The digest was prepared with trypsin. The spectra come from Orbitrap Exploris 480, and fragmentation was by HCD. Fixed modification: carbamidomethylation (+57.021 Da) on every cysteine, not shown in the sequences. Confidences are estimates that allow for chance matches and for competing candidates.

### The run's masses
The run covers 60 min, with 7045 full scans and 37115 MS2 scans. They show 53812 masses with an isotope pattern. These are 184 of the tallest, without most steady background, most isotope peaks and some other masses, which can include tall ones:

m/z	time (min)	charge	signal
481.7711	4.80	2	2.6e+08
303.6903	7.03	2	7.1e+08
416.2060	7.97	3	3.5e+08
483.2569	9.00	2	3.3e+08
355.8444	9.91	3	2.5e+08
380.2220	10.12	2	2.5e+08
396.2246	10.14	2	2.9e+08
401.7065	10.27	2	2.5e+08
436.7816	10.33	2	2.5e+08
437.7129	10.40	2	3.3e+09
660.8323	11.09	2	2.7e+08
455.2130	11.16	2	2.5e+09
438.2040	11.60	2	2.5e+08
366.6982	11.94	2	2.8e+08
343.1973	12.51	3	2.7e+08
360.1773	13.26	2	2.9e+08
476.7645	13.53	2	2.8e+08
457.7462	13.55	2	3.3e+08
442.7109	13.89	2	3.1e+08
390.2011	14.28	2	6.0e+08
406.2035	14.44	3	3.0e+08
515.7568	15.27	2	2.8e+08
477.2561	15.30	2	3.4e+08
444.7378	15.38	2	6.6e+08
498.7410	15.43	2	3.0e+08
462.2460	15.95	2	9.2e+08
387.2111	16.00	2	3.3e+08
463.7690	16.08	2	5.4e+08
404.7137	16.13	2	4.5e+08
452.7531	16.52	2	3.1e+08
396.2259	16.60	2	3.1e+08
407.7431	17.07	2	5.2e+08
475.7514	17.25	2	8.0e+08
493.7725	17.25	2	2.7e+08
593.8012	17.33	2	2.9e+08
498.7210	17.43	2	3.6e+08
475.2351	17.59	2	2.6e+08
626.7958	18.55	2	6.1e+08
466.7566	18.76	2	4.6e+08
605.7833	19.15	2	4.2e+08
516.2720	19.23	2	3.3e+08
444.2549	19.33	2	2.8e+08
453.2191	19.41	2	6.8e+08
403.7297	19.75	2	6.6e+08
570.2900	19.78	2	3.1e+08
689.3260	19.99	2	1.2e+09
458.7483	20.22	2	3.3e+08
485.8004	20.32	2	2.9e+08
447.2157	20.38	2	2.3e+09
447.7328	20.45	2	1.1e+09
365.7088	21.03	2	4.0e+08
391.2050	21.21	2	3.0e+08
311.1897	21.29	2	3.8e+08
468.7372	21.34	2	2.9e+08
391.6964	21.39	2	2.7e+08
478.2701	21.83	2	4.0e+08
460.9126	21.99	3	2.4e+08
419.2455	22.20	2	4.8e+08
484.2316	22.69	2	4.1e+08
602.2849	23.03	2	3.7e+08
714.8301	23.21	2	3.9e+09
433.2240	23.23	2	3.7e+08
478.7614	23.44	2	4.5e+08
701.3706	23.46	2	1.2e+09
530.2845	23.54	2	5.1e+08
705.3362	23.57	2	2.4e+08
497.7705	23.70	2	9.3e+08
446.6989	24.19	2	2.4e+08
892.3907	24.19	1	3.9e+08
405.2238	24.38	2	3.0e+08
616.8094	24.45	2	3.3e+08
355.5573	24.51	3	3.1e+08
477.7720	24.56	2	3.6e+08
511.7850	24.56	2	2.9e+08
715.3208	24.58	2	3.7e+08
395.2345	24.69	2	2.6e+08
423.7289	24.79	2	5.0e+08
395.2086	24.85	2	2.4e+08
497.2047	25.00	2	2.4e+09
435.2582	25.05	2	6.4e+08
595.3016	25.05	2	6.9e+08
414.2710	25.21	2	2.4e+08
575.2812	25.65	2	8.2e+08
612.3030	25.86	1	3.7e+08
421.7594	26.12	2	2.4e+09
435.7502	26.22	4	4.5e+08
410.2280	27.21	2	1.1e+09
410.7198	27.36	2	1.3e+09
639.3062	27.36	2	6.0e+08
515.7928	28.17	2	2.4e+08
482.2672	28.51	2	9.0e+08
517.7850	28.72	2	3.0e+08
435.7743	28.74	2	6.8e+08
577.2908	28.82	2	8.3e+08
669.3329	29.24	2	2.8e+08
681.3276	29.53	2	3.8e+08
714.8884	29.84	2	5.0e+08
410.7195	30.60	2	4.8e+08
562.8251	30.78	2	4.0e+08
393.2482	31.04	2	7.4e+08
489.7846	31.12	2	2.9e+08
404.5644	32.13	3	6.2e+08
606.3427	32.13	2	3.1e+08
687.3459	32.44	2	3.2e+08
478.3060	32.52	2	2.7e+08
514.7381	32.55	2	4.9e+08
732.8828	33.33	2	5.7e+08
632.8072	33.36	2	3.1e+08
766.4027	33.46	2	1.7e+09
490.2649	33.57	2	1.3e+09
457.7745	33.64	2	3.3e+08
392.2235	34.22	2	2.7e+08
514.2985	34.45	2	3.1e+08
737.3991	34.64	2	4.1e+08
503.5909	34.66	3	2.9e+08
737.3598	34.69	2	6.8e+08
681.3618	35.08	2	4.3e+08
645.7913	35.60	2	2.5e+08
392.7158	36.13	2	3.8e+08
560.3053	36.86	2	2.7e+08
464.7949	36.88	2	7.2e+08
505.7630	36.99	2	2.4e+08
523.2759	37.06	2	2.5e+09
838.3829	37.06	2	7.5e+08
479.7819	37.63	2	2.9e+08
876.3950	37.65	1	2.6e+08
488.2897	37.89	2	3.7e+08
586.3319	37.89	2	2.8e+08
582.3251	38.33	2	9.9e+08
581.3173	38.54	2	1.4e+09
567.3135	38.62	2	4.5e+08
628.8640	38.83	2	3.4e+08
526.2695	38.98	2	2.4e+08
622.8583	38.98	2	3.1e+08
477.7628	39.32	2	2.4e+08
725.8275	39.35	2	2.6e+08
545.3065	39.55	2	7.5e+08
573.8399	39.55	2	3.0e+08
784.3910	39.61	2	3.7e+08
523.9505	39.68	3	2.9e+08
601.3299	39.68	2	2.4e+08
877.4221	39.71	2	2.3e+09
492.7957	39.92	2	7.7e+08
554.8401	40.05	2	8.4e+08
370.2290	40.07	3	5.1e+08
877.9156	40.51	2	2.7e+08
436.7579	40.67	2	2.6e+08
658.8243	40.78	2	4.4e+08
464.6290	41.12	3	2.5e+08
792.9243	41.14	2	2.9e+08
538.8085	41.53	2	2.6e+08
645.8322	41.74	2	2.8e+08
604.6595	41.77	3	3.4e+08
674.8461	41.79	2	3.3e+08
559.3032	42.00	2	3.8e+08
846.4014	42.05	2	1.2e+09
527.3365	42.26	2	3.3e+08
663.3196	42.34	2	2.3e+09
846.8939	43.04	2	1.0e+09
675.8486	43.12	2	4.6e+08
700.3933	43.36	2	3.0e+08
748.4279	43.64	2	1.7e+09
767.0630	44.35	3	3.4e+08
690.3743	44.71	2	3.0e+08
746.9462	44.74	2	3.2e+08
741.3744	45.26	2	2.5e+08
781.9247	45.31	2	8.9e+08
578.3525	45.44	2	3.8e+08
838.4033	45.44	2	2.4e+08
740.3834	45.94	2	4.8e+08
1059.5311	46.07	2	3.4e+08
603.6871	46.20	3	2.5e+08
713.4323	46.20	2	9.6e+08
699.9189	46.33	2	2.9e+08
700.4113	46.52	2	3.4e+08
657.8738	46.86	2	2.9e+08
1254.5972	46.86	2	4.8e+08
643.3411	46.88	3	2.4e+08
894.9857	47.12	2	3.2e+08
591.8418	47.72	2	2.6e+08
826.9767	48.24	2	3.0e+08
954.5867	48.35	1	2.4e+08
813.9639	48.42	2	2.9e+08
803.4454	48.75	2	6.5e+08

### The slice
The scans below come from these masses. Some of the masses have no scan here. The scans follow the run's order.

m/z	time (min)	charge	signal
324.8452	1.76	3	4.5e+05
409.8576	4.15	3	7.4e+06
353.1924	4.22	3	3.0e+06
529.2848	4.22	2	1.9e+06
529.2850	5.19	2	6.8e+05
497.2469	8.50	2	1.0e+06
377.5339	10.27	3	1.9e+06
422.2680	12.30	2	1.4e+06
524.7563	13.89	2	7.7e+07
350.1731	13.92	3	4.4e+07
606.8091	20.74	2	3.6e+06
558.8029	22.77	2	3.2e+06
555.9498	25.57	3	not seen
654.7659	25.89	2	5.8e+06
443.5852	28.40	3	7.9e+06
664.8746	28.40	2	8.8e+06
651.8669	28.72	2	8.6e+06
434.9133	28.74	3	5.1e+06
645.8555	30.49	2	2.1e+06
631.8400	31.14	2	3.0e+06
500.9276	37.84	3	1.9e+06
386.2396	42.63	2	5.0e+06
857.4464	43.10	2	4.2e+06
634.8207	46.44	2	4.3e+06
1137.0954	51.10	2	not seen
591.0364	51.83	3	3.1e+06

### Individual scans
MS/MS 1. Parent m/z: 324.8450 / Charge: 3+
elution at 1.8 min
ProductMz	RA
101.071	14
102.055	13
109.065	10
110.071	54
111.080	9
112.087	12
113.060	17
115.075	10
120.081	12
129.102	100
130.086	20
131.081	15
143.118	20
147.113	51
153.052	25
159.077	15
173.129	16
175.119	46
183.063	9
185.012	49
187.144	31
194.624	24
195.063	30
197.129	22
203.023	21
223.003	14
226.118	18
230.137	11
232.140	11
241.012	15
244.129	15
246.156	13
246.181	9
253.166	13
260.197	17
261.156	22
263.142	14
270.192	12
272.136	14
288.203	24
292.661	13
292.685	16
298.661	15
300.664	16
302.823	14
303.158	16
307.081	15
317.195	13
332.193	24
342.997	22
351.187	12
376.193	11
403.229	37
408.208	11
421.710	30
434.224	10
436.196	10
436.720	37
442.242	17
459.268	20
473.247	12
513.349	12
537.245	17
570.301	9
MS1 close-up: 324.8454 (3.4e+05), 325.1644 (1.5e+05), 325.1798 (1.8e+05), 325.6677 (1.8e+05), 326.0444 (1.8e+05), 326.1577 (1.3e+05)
Putative IDs:
1. IRN(+0.98)GQAANK - strong
Peak annotations: 147.113 = y1 | 261.156 = y2 | 131.081 = y2^2+ | 332.193 = y3 | 403.229 = y4 | 270.192 = b2 | 442.242 = b4 | 570.301 = b5 | 129.102 = y1-H2O | 130.086 = y1-NH3 | 244.129 = y2-NH3 | 421.710 = y8-NH3^2+ | 253.166 = b2-NH3 | 101.071 = Imm-Q | 112.087 = Imm-R-NH3

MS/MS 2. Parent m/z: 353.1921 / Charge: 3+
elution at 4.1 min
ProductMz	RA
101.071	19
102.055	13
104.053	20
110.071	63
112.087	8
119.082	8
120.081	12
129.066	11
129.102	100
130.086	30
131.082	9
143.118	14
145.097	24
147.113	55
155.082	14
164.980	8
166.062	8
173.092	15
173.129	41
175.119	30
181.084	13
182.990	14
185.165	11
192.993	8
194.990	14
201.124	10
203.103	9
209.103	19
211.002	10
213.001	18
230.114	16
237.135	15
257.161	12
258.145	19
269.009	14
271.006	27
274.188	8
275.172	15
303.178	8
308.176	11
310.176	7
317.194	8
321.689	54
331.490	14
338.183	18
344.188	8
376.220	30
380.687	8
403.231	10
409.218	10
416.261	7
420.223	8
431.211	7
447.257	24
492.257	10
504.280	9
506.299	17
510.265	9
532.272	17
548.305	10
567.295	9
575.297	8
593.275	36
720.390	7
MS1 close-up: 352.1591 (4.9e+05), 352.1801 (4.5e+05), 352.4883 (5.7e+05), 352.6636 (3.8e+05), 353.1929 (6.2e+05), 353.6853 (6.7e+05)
Putative IDs:
1. TVHATTATQK - very strong
Peak annotations: 147.113 = y1 | 275.172 = y2 | 376.220 = y3 | 447.257 = y4 | 548.305 = y5 | 720.390 = y7 | 201.124 = b2 | 338.183 = b3 | 409.218 = b4 | 510.265 = b5 | 129.102 = y1-H2O | 130.086 = y1-NH3 | 257.161 = y2-H2O | 258.145 = y2-NH3 | 420.223 = y8-H2O^2+ | 492.257 = b5-H2O | 173.129 = a2 | 101.071 = Imm-Q | 110.071 = Imm-H

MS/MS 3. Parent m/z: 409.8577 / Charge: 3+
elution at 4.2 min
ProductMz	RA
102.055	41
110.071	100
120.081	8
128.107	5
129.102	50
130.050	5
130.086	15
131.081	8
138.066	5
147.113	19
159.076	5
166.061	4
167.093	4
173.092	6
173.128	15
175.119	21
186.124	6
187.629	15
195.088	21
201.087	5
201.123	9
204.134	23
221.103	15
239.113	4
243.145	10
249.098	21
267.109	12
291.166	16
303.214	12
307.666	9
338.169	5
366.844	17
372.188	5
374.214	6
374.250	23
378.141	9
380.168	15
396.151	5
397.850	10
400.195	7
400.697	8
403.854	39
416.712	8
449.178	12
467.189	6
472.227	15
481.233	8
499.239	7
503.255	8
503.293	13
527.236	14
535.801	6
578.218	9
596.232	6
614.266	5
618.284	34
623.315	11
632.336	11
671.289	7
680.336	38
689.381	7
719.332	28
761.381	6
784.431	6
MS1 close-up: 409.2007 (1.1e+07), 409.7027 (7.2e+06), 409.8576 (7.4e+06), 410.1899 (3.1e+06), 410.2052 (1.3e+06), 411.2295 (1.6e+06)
Putative IDs:
1. EHEAEEEAKR - very strong
Peak annotations: 175.119 = y1 | 303.214 = y2 | 374.250 = y3 | 187.629 = y3^2+ | 503.293 = y4 | 632.336 = y5 | 761.381 = y6 | 416.712 = y7^2+ | 481.233 = y8^2+ | 366.844 = y9^3+ | 267.109 = b2 | 396.151 = b3 | 467.189 = b4 | 596.232 = b5 | 243.145 = y4-H2O^2+ | 307.666 = y5-H2O^2+ | 372.188 = y6-H2O^2+ | 472.227 = y8-H2O^2+ | 249.098 = b2-H2O | 378.141 = b3-H2O | 449.178 = b4-H2O | 578.218 = b5-H2O | 102.055 = a1 | 239.113 = a2 | 403.854 = precursor-H2O^3+ | 173.092 = int(EA-CO) | 201.087 = int(EA) | 110.071 = Imm-H
Further peaks fit a co-eluting peptide: HGGGAFSGK, charge 2, m/z 409.20; its peaks: 147.113 = y1 | 195.088 = b2 | 204.134 = y2 | 291.166 = y3 | 380.168 = b5 | 527.236 = b6 | 614.266 = b7 | 623.315 = y7 | 671.289 = b8 | 680.336 = y8

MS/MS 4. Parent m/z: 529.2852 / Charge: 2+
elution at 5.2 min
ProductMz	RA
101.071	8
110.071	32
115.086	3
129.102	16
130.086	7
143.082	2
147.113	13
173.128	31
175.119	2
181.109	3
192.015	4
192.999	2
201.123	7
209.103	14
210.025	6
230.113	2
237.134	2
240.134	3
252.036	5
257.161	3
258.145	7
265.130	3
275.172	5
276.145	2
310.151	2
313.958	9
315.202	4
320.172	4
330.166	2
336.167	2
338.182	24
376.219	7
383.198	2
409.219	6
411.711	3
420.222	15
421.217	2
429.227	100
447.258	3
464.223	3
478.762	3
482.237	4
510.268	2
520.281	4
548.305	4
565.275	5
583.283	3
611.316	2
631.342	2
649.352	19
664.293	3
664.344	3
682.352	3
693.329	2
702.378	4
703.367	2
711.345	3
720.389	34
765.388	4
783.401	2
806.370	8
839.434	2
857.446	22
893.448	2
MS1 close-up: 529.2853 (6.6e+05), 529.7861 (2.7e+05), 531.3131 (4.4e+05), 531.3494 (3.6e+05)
The same neutral mass as scan 2, in a different charge state. Shared peaks include that scan's b4, b5, y1, y2, y3, y4, y5 and y7.
Putative IDs:
1. TVHATTATQK - very strong
Peak annotations: 147.113 = y1 | 275.172 = y2 | 376.219 = y3 | 447.258 = y4 | 548.305 = y5 | 649.352 = y6 | 720.389 = y7 | 857.446 = y8 | 429.227 = y8^2+ | 478.762 = y9^2+ | 201.123 = b2 | 338.182 = b3 | 409.219 = b4 | 510.268 = b5 | 611.316 = b6 | 682.352 = b7 | 783.401 = b8 | 129.102 = y1-H2O | 130.086 = y1-NH3 | 257.161 = y2-H2O | 258.145 = y2-NH3 | 631.342 = y6-H2O | 702.378 = y7-H2O | 703.367 = y7-NH3 | 839.434 = y8-H2O | 420.222 = y8-H2O^2+ | 320.172 = b3-H2O | 664.344 = b7-H2O | 765.388 = b8-H2O | 383.198 = b8-H2O^2+ | 893.448 = b9-H2O | 173.128 = a2 | 520.281 = precursor-H2O^2+ | 181.109 = int(HA-CO) | 209.103 = int(HA) | 230.113 = int(TQ) | 237.134 = int(VH) | 310.151 = int(HAT) | 101.071 = Imm-Q | 110.071 = Imm-H

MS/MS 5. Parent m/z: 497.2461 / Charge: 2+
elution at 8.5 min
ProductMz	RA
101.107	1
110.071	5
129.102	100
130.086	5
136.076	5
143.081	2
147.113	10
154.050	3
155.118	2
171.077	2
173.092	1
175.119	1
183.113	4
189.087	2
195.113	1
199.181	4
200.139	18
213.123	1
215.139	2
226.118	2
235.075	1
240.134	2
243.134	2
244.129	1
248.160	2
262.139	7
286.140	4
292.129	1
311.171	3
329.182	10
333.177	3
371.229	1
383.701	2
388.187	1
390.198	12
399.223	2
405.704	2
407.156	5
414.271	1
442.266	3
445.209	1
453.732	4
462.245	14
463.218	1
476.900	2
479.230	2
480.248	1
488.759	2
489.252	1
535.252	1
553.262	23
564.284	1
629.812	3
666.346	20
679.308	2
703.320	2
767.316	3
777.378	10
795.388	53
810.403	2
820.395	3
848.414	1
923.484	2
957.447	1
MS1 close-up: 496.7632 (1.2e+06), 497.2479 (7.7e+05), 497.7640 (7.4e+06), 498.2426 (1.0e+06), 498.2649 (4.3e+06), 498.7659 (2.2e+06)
Putative IDs:
1. IIAM(+15.99)CNQK - strong
Peak annotations: 147.113 = y1 | 767.316 = y6 | 129.102 = y1-H2O | 130.086 = y1-NH3 | 703.320 = y6-CH4SO | 199.181 = a2 | 101.107 = Imm-K

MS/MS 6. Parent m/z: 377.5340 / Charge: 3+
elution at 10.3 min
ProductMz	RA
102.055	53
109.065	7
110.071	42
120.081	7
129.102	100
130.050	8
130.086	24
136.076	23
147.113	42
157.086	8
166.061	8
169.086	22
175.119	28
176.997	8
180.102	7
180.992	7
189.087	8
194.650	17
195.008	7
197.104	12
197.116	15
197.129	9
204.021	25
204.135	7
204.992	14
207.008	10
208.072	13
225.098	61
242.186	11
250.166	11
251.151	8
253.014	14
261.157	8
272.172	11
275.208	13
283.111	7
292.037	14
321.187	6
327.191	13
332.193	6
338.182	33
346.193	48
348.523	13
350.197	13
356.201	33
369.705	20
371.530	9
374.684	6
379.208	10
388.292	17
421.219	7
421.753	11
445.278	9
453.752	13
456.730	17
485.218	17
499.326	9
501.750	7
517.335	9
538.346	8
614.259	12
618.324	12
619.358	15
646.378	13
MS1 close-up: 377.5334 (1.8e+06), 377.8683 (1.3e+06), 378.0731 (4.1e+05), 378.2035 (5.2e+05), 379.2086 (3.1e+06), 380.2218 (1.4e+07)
Putative IDs:
1. SHLM(+15.99)EELKK - very strong
Peak annotations: 147.113 = y1 | 275.208 = y2 | 388.292 = y3 | 194.650 = y3^2+ | 517.335 = y4 | 646.378 = y5 | 453.752 = y7^2+ | 348.523 = y8^3+ | 225.098 = b2 | 338.182 = b3 | 485.218 = b4 | 614.259 = b5 | 129.102 = y1-H2O | 130.086 = y1-NH3 | 499.326 = y4-H2O | 250.166 = y4-H2O^2+ | 421.753 = y7-CH4SO^2+ | 421.219 = b4-CH4SO | 197.104 = a2 | 356.201 = precursor-CH4SO^3+ | 371.530 = precursor-H2O^3+ | 102.055 = Imm-E | 110.071 = Imm-H

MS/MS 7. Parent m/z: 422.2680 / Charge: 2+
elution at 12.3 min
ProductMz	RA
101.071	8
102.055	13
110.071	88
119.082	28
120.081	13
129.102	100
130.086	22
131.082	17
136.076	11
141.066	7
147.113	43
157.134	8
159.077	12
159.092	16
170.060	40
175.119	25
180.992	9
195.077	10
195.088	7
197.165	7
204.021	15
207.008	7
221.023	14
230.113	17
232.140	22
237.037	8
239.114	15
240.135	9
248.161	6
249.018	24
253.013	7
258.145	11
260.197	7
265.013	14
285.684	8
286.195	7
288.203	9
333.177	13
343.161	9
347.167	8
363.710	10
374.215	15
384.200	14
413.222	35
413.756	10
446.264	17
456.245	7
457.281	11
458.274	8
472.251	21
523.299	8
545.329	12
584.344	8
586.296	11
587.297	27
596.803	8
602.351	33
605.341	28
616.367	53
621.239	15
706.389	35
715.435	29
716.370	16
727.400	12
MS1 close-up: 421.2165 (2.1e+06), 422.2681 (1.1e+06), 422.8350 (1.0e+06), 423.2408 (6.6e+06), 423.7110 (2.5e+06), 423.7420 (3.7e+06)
Putative IDs:
1. KLAAEAIK - weak
2. KIDGLGIK - very weak
The evidence is split between these peptides.
Peak annotations under the best match: 147.113 = y1 | 260.197 = y2 | 602.351 = y6 | 715.435 = y7 | 584.344 = b6 | 129.102 = y1-H2O | 130.086 = y1-NH3 | 413.756 = precursor-NH3^2+ | 102.055 = Imm-E

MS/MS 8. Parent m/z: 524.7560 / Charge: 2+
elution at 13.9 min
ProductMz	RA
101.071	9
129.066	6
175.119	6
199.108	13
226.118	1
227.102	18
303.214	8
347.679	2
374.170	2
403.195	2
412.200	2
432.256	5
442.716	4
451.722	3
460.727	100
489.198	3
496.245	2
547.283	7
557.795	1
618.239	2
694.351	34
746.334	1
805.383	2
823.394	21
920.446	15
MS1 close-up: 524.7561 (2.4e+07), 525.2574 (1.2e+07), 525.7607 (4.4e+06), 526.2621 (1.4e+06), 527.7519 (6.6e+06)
Putative IDs:
1. GAPEFDEKR - very strong
Peak annotations: 175.119 = y1 | 303.214 = y2 | 432.256 = y3 | 547.283 = y4 | 694.351 = y5 | 347.679 = y5^2+ | 823.394 = y6 | 412.200 = y6^2+ | 920.446 = y7 | 460.727 = y7^2+ | 496.245 = y8^2+ | 129.066 = b2 | 226.118 = b3 | 805.383 = y6-H2O | 403.195 = y6-H2O^2+ | 451.722 = y7-H2O^2+ | 101.071 = a2 | 199.108 = int(PE-CO) | 227.102 = int(PE) | 374.170 = int(PEF) | 489.198 = int(PEFD) | 618.239 = int(PEFDE) | 746.334 = int(PEFDEK)

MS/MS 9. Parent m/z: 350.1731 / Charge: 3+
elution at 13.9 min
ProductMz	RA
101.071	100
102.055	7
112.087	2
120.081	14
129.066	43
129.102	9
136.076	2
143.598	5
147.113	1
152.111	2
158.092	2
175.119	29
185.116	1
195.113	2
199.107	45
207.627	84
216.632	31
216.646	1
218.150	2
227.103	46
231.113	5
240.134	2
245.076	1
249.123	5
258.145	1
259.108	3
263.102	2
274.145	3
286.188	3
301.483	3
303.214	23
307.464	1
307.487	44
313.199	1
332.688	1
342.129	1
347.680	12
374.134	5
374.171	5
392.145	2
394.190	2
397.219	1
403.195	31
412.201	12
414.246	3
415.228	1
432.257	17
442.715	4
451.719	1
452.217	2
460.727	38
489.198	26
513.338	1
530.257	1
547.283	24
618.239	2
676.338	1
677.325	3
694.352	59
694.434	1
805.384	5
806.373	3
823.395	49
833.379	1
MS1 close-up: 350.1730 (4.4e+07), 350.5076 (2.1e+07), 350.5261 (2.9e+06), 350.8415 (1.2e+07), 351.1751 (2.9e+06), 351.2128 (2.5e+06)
The same neutral mass as scan 8, in a different charge state and at about the same time. Shared peaks include that scan's y2, y3, y4, y5, y5^2+, y6, y6^2+ and y7^2+.
Putative IDs:
1. GAPEFDEKR - very strong
Peak annotations: 175.119 = y1 | 303.214 = y2 | 152.111 = y2^2+ | 432.257 = y3 | 216.632 = y3^2+ | 547.283 = y4 | 274.145 = y4^2+ | 694.352 = y5 | 347.680 = y5^2+ | 823.395 = y6 | 412.201 = y6^2+ | 460.727 = y7^2+ | 307.487 = y7^3+ | 129.066 = b2 | 158.092 = y1-NH3 | 286.188 = y2-NH3 | 143.598 = y2-NH3^2+ | 414.246 = y3-H2O | 415.228 = y3-NH3 | 207.627 = y3-H2O^2+ | 530.257 = y4-NH3 | 676.338 = y5-H2O | 677.325 = y5-NH3 | 805.384 = y6-H2O | 806.373 = y6-NH3 | 403.195 = y6-H2O^2+ | 451.719 = y7-H2O^2+ | 452.217 = y7-NH3^2+ | 101.071 = a2 | 199.107 = int(PE-CO) | 227.103 = int(PE) | 240.134 = int(EK-H2O) | 245.076 = int(DE) | 258.145 = int(EK) | 263.102 = int(FD) | 374.134 = int(EFD-H2O) | 374.171 = int(PEF) | 392.145 = int(EFD) | 489.198 = int(PEFD) | 618.239 = int(PEFDE) | 102.055 = Imm-E | 112.087 = Imm-R-NH3 | 120.081 = Imm-F

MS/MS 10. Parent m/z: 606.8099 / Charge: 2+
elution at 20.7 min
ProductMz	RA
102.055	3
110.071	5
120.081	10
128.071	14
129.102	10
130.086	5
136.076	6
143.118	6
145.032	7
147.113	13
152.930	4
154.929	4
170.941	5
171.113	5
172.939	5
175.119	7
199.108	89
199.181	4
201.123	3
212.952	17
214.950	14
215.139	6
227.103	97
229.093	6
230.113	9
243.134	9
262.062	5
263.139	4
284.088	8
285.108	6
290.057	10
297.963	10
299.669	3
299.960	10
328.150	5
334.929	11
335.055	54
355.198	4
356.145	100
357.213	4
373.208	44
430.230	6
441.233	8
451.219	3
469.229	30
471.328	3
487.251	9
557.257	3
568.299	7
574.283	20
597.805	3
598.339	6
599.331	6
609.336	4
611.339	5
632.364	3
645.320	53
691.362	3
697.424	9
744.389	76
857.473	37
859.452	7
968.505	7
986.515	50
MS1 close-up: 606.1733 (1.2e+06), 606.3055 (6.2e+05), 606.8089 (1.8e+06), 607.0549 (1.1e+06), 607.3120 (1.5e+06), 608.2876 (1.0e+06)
Putative IDs:
1. (+26.02)-AEEIVASNPEK - moderate
Peak annotations: 147.113 = y1 | 373.208 = y3 | 487.251 = y4 | 574.283 = y5 | 645.320 = y6 | 744.389 = y7 | 857.473 = y8 | 986.515 = y9 | 227.103 = b2 | 356.145 = b3 | 469.229 = b4 | 568.299 = b5 | 129.102 = y1-H2O | 130.086 = y1-NH3 | 355.198 = y3-H2O | 557.257 = y5-NH3 | 968.505 = y9-H2O | 451.219 = b4-H2O | 199.108 = a2 | 328.150 = a3 | 441.233 = a4 | 597.805 = precursor-H2O^2+ | 143.118 = int(VA-CO) | 171.113 = int(VA) | 215.139 = int(EI-CO) | 243.134 = int(EI) | 102.055 = Imm-E

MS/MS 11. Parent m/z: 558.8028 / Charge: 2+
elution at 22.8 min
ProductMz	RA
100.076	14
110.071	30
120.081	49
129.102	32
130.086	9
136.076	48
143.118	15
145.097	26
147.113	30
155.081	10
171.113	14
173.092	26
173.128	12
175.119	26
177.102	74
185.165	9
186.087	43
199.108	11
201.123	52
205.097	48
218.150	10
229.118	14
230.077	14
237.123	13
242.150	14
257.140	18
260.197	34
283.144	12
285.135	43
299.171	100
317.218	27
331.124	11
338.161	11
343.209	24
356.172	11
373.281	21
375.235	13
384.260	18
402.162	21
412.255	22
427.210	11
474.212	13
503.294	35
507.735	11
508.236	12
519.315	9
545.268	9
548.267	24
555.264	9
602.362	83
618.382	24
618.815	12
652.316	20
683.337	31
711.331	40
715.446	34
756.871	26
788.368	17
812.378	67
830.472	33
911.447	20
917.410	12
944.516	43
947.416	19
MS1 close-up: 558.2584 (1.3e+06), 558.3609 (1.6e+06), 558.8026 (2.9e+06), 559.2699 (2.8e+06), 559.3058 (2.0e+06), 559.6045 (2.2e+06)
Putative IDs:
1. ATNDIVQTVR - very strong
Peak annotations: 175.119 = y1 | 375.235 = y3 | 503.294 = y4 | 602.362 = y5 | 715.446 = y6 | 830.472 = y7 | 944.516 = y8 | 173.092 = b2 | 402.162 = b4 | 155.081 = b2-H2O | 145.097 = a2 | 331.124 = int(TND)

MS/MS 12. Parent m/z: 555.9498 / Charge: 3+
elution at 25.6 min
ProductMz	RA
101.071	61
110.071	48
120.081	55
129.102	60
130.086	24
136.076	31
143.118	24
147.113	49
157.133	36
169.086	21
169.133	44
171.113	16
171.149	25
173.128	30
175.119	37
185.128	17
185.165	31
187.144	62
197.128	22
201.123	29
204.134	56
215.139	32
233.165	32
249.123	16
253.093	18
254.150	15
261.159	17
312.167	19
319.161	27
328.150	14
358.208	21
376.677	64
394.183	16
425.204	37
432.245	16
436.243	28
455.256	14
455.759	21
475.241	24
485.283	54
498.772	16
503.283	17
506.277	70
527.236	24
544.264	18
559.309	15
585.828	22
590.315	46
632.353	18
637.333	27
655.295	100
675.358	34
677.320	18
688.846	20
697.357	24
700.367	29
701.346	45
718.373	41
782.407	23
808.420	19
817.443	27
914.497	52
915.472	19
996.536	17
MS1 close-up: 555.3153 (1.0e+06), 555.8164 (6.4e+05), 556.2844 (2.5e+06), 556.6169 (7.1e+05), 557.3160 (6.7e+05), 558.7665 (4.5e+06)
Putative IDs:
1. FNHGAQPPVQSALDGK - very strong
Peak annotations: 147.113 = y1 | 204.134 = y2 | 319.161 = y3 | 432.245 = y4 | 503.283 = y5 | 590.315 = y6 | 718.373 = y7 | 817.443 = y8 | 914.497 = y9 | 506.277 = y10^2+ | 527.236 = b5 | 655.295 = b6 | 328.150 = b6^2+ | 376.677 = b7^2+ | 425.204 = b8^2+ | 129.102 = y1-H2O | 130.086 = y1-NH3 | 700.367 = y7-H2O | 701.346 = y7-NH3 | 157.133 = int(AL-CO) | 169.133 = int(PV-CO) | 185.128 = int(AL) | 197.128 = int(PV) | 394.183 = int(HGAQ) | 101.071 = Imm-Q | 110.071 = Imm-H | 120.081 = Imm-F

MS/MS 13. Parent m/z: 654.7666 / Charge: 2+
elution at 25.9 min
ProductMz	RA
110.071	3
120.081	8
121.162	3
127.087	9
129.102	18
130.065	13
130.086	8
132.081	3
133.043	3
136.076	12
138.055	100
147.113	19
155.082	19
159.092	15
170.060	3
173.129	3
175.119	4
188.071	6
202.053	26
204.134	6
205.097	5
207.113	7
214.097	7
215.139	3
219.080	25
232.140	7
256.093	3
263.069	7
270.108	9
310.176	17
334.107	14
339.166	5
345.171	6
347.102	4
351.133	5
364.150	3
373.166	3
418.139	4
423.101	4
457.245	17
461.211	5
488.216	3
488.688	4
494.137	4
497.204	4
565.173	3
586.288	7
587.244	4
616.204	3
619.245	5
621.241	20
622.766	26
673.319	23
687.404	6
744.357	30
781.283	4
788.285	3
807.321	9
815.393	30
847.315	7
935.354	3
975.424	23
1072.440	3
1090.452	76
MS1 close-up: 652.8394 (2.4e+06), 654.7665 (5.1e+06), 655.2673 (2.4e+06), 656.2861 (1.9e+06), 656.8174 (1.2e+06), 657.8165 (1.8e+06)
Putative IDs:
1. AM(+15.99)DCAASEFYK - very strong
Peak annotations: 147.113 = y1 | 310.176 = y2 | 457.245 = y3 | 586.288 = y4 | 673.319 = y5 | 744.357 = y6 | 815.393 = y7 | 975.424 = y8 | 488.216 = y8^2+ | 1090.452 = y9 | 619.245 = y10^2+ | 219.080 = b2 | 334.107 = b3 | 494.137 = b4 | 565.173 = b5 | 129.102 = y1-H2O | 130.086 = y1-NH3 | 1072.440 = y9-H2O | 587.244 = y10-CH4SO^2+ | 155.082 = b2-CH4SO | 270.108 = b3-CH4SO | 788.285 = b8-CH4SO | 935.354 = b9-CH4SO | 622.766 = precursor-CH4SO^2+ | 263.069 = int(M(+15.99)D) | 347.102 = int(DCA) | 364.150 = int(SEF) | 418.139 = int(DCAA) | 423.101 = int(M(+15.99)DC) | 120.081 = Imm-F | 133.043 = Imm-C(cam) | 136.076 = Imm-Y

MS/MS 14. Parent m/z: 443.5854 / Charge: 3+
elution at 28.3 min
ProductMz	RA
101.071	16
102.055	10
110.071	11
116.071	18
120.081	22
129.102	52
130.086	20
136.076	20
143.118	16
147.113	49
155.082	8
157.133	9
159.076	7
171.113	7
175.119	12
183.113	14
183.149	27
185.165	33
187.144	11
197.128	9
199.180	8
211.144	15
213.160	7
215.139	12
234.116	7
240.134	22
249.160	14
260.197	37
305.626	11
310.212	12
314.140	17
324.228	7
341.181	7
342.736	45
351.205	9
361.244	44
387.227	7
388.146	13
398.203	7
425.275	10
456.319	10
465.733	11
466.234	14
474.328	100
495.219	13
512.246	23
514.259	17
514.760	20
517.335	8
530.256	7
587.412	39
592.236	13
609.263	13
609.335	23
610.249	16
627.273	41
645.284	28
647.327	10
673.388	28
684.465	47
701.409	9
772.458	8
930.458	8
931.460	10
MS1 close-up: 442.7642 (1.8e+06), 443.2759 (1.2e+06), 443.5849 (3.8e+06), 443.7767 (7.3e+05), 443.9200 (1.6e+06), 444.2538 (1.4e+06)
Putative IDs:
1. EKTGNDPIITLK - very strong
Peak annotations: 147.113 = y1 | 260.197 = y2 | 361.244 = y3 | 474.328 = y4 | 587.412 = y5 | 684.465 = y6 | 342.736 = y6^2+ | 530.256 = b5 | 645.284 = b6 | 129.102 = y1-H2O | 130.086 = y1-NH3 | 456.319 = y4-H2O | 240.134 = b2-H2O | 341.181 = b3-H2O | 398.203 = b4-H2O | 512.246 = b5-H2O | 627.273 = b6-H2O | 314.140 = b6-H2O^2+ | 102.055 = a1 | 159.076 = int(TG) | 183.149 = int(PI-CO) | 187.144 = int(IT-CO) | 197.128 = int(IT-H2O) | 211.144 = int(PI) | 215.139 = int(IT) | 324.228 = int(PII) | 388.146 = int(TGND) | 425.275 = int(PIIT)

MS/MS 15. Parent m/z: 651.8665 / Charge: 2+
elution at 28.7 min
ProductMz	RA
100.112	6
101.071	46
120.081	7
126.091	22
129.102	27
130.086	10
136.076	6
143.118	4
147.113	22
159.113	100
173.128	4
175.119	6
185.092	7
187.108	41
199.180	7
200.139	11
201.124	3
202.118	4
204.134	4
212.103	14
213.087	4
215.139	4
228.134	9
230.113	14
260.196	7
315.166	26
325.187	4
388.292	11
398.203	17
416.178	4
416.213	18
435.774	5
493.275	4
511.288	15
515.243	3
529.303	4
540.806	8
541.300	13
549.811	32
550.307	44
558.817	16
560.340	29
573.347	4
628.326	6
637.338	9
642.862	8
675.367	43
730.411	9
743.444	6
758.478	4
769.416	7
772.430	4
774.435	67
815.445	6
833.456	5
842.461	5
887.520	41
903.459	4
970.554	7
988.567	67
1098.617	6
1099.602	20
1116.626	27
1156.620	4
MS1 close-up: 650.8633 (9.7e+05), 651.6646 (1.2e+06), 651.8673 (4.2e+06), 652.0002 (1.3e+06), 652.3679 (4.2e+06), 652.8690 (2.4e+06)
Putative IDs:
1. SVQTLVDGDKLK - very strong
Peak annotations: 147.113 = y1 | 260.196 = y2 | 388.292 = y3 | 560.340 = y5 | 675.367 = y6 | 774.435 = y7 | 887.520 = y8 | 988.567 = y9 | 1116.626 = y10 | 558.817 = y10^2+ | 187.108 = b2 | 315.166 = b3 | 416.213 = b4 | 529.303 = b5 | 1156.620 = b11 | 129.102 = y1-H2O | 130.086 = y1-NH3 | 970.554 = y9-H2O | 1098.617 = y10-H2O | 1099.602 = y10-NH3 | 549.811 = y10-H2O^2+ | 550.307 = y10-NH3^2+ | 398.203 = b4-H2O | 511.288 = b5-H2O | 159.113 = a2 | 642.862 = precursor-H2O^2+ | 200.139 = int(VQ-CO) | 202.118 = int(QT-CO) | 212.103 = int(QT-H2O) | 215.139 = int(TL) | 228.134 = int(VQ) | 230.113 = int(QT) | 416.178 = int(DGDK) | 101.071 = Imm-Q

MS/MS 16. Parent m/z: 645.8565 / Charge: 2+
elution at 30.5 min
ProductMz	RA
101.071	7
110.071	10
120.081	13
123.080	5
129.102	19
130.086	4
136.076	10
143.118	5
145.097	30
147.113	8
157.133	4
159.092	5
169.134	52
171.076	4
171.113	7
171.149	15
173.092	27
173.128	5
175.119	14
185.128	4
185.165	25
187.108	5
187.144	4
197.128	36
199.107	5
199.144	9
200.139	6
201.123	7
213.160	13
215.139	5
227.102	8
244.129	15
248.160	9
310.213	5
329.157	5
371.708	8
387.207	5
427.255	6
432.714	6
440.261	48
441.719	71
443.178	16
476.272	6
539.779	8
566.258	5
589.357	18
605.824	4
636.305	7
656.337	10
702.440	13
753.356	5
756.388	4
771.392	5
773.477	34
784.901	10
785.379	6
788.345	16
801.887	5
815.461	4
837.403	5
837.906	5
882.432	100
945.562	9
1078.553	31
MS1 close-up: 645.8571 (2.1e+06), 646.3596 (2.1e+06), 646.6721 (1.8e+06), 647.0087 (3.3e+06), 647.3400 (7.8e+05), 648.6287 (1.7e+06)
Putative IDs:
1. LVPVPETDPAPR - very strong
Peak annotations: 175.119 = y1 | 440.261 = y4 | 656.337 = y6 | 785.379 = y7 | 882.432 = y8 | 441.719 = y8^2+ | 1078.553 = y10 | 539.779 = y10^2+ | 213.160 = b2 | 310.213 = b3 | 432.714 = y8-H2O^2+ | 185.165 = a2 | 443.178 = int(PETD)

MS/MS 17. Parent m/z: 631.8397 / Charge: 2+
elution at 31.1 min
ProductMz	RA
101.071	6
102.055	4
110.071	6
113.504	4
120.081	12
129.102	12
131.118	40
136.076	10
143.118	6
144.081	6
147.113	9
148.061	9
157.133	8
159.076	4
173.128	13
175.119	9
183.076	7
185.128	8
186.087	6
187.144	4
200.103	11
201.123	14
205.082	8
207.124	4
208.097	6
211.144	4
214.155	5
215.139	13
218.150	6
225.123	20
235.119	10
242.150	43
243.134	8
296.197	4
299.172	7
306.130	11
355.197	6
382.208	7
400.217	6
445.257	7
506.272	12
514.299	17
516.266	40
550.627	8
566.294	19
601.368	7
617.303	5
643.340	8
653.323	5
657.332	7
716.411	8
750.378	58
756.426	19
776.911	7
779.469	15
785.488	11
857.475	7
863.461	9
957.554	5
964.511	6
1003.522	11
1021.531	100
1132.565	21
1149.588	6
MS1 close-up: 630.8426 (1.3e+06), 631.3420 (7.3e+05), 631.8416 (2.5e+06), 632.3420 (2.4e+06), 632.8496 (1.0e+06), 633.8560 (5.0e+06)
Putative IDs:
1. IQGTIPHPITGE - very strong
Peak annotations: 148.061 = y1 | 205.082 = y2 | 306.130 = y3 | 516.266 = y5 | 653.323 = y6 | 750.378 = y7 | 863.461 = y8 | 964.511 = y9 | 1021.531 = y10 | 1149.588 = y11 | 242.150 = b2 | 299.172 = b3 | 400.217 = b4 | 957.554 = b9 | 1003.522 = y10-H2O | 1132.565 = y11-NH3 | 566.294 = y11-H2O^2+ | 225.123 = b2-NH3 | 382.208 = b4-H2O | 214.155 = a2 | 159.076 = int(GT) | 186.087 = int(QG) | 187.144 = int(TI-CO) | 207.124 = int(PH-CO) | 211.144 = int(IP) | 215.139 = int(TI) | 235.119 = int(PH) | 445.257 = int(IPHP) | 101.071 = Imm-Q | 102.055 = Imm-E | 110.071 = Imm-H

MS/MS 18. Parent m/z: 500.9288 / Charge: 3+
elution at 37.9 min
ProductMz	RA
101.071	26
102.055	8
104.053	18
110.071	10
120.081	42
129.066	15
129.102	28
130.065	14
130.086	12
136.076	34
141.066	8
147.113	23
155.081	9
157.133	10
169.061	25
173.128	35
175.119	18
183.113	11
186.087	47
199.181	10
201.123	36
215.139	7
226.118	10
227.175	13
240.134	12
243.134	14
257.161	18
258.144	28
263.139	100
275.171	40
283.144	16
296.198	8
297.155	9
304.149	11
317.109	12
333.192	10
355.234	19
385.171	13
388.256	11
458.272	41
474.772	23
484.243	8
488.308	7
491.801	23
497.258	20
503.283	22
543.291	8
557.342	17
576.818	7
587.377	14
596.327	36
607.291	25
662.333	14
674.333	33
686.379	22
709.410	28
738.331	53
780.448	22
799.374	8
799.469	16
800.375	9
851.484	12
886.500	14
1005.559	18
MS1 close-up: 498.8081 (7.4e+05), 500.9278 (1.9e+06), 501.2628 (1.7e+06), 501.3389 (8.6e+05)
Putative IDs:
1. GQYFGPAAIVNAHR - very strong
Peak annotations: 175.119 = y1 | 497.258 = y4 | 596.327 = y5 | 709.410 = y6 | 780.448 = y7 | 851.484 = y8 | 474.772 = y9^2+ | 1005.559 = y10 | 503.283 = y10^2+ | 576.818 = y11^2+ | 186.087 = b2 | 169.061 = b2-NH3 | 226.118 = int(GPA) | 240.134 = int(PAA) | 297.155 = int(GPAA) | 355.234 = int(AAIV) | 101.071 = Imm-Q | 110.071 = Imm-H | 120.081 = Imm-F | 136.076 = Imm-Y

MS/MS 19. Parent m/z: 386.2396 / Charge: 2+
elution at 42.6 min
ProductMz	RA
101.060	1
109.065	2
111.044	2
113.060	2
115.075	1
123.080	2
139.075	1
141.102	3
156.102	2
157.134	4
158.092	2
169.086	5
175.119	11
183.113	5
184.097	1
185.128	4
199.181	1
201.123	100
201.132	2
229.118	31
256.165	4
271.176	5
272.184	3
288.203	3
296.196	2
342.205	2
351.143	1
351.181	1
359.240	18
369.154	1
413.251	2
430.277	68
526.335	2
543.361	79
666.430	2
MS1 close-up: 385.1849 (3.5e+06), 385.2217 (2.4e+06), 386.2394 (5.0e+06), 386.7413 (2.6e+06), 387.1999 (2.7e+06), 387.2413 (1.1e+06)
Putative IDs: none found

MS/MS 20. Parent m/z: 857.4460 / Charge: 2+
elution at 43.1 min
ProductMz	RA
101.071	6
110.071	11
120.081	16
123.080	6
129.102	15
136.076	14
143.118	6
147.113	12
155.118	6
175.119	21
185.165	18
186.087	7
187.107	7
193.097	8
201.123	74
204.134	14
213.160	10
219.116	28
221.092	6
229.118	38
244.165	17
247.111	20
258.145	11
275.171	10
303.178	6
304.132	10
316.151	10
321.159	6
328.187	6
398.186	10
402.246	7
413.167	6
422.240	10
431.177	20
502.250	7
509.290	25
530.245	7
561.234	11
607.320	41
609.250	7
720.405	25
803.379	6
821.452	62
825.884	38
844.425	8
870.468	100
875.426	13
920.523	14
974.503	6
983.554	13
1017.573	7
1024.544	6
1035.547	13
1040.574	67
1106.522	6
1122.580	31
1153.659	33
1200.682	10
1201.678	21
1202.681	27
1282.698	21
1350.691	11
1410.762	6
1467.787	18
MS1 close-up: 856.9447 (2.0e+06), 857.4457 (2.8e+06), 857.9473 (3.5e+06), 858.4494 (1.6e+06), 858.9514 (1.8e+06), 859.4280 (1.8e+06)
Putative IDs:
1. M(+15.99)VGQELGLPEEIVQR - very strong
Peak annotations: 175.119 = y1 | 303.178 = y2 | 402.246 = y3 | 870.468 = y7 | 983.554 = y8 | 1040.574 = y9 | 1153.659 = y10 | 1282.698 = y11 | 1410.762 = y12 | 1467.787 = y13 | 247.111 = b2 | 304.132 = b3 | 561.234 = b5 | 844.425 = b8 | 219.116 = a2 | 101.071 = Imm-Q

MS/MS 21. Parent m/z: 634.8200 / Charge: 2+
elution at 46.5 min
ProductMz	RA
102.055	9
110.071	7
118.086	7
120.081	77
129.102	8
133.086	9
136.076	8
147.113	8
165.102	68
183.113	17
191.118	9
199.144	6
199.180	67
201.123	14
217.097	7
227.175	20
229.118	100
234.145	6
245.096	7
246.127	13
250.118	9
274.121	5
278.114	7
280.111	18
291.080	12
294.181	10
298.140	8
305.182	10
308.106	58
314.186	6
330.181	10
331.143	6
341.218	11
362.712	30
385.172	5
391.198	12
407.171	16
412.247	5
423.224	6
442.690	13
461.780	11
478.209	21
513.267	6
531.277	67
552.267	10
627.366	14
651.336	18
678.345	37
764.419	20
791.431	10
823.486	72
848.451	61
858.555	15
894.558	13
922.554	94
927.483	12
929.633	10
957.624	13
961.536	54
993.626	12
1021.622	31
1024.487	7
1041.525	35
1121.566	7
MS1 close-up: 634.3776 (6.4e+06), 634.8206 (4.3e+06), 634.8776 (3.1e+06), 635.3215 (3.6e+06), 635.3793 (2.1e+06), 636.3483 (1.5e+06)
Putative IDs:
1. FCLGLFPEASK - very strong
Peak annotations: 147.113 = y1 | 234.145 = y2 | 305.182 = y3 | 531.277 = y5 | 678.345 = y6 | 791.431 = y7 | 848.451 = y8 | 961.536 = y9 | 1121.566 = y10 | 308.106 = b2 | 478.209 = b4 | 129.102 = y1-H2O | 513.267 = y5-H2O | 280.111 = a2 | 298.140 = int(PEA) | 331.143 = int(CLG) | 385.172 = int(PEAS) | 102.055 = Imm-E | 120.081 = Imm-F
Further peaks fit a co-eluting peptide: LINYLVEEFK, charge 2, m/z 634.35; its peaks: 227.175 = b2 | 294.181 = y2 | 341.218 = b3 | 423.224 = y3 | 552.267 = y4 | 651.336 = y5 | 764.419 = y6 | 927.483 = y7 | 1041.525 = y8

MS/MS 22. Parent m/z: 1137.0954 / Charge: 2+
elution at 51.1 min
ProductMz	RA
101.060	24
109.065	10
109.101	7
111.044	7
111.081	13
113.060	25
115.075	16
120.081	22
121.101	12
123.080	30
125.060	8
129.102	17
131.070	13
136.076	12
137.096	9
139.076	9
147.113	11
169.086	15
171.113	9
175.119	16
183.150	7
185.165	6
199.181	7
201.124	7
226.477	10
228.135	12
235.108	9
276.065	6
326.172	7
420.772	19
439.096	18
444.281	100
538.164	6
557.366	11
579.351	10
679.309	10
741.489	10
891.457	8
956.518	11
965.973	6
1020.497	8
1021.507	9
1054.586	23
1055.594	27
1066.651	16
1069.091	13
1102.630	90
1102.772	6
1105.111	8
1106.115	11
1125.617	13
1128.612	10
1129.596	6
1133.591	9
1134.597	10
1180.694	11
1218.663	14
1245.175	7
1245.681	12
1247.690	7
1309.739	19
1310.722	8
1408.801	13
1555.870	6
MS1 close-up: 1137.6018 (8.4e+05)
Putative IDs:
1. INTQCTFVENPLDALIPSLK - very strong
Peak annotations: 147.113 = y1 | 444.281 = y4 | 557.366 = y5 | 741.489 = y7 | 1066.651 = y10 | 1180.694 = y11 | 1309.739 = y12 | 1408.801 = y13 | 1555.870 = y14 | 228.135 = b2 | 129.102 = y1-H2O | 326.172 = int(PLD) | 120.081 = Imm-F

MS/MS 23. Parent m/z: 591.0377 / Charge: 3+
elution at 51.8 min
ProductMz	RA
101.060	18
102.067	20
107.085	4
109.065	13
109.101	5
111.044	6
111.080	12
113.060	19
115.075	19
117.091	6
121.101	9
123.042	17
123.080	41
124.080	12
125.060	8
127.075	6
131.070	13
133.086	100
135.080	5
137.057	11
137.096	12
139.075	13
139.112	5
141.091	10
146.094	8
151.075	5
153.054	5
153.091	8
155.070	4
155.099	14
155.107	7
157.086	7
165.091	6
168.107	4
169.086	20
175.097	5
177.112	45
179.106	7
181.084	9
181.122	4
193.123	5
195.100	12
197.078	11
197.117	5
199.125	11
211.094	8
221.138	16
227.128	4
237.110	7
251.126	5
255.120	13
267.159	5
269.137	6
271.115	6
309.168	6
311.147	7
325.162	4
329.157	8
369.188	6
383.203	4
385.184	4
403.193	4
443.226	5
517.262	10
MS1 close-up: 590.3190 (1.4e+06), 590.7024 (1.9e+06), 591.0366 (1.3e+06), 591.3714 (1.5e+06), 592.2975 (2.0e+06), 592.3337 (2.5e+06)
Putative IDs: unassigned

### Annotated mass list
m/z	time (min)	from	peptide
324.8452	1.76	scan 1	IRN(+0.98)GQAANK
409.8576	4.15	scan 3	EHEAEEEAKR
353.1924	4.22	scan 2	TVHATTATQK
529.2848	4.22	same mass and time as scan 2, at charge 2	TVHATTATQK
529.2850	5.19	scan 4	TVHATTATQK
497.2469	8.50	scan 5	IIAM(+15.99)CNQK
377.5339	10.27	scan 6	SHLM(+15.99)EELKK
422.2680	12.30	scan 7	KLAAEAIK (only a guess)
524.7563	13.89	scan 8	GAPEFDEKR
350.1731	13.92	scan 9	GAPEFDEKR
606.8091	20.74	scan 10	(+26.02)-AEEIVASNPEK (uncertain)
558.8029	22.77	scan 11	ATNDIVQTVR
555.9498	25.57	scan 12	FNHGAQPPVQSALDGK
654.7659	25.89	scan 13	AM(+15.99)DCAASEFYK
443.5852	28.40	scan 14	EKTGNDPIITLK
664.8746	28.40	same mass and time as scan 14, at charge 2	EKTGNDPIITLK
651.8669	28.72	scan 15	SVQTLVDGDKLK
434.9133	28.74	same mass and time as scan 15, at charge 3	SVQTLVDGDKLK
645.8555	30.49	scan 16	LVPVPETDPAPR
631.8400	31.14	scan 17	IQGTIPHPITGE
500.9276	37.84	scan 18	GQYFGPAAIVNAHR
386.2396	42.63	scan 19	no label
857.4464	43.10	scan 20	M(+15.99)VGQELGLPEEIVQR
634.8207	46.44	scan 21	FCLGLFPEASK
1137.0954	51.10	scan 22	INTQCTFVENPLDALIPSLK
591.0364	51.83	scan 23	no label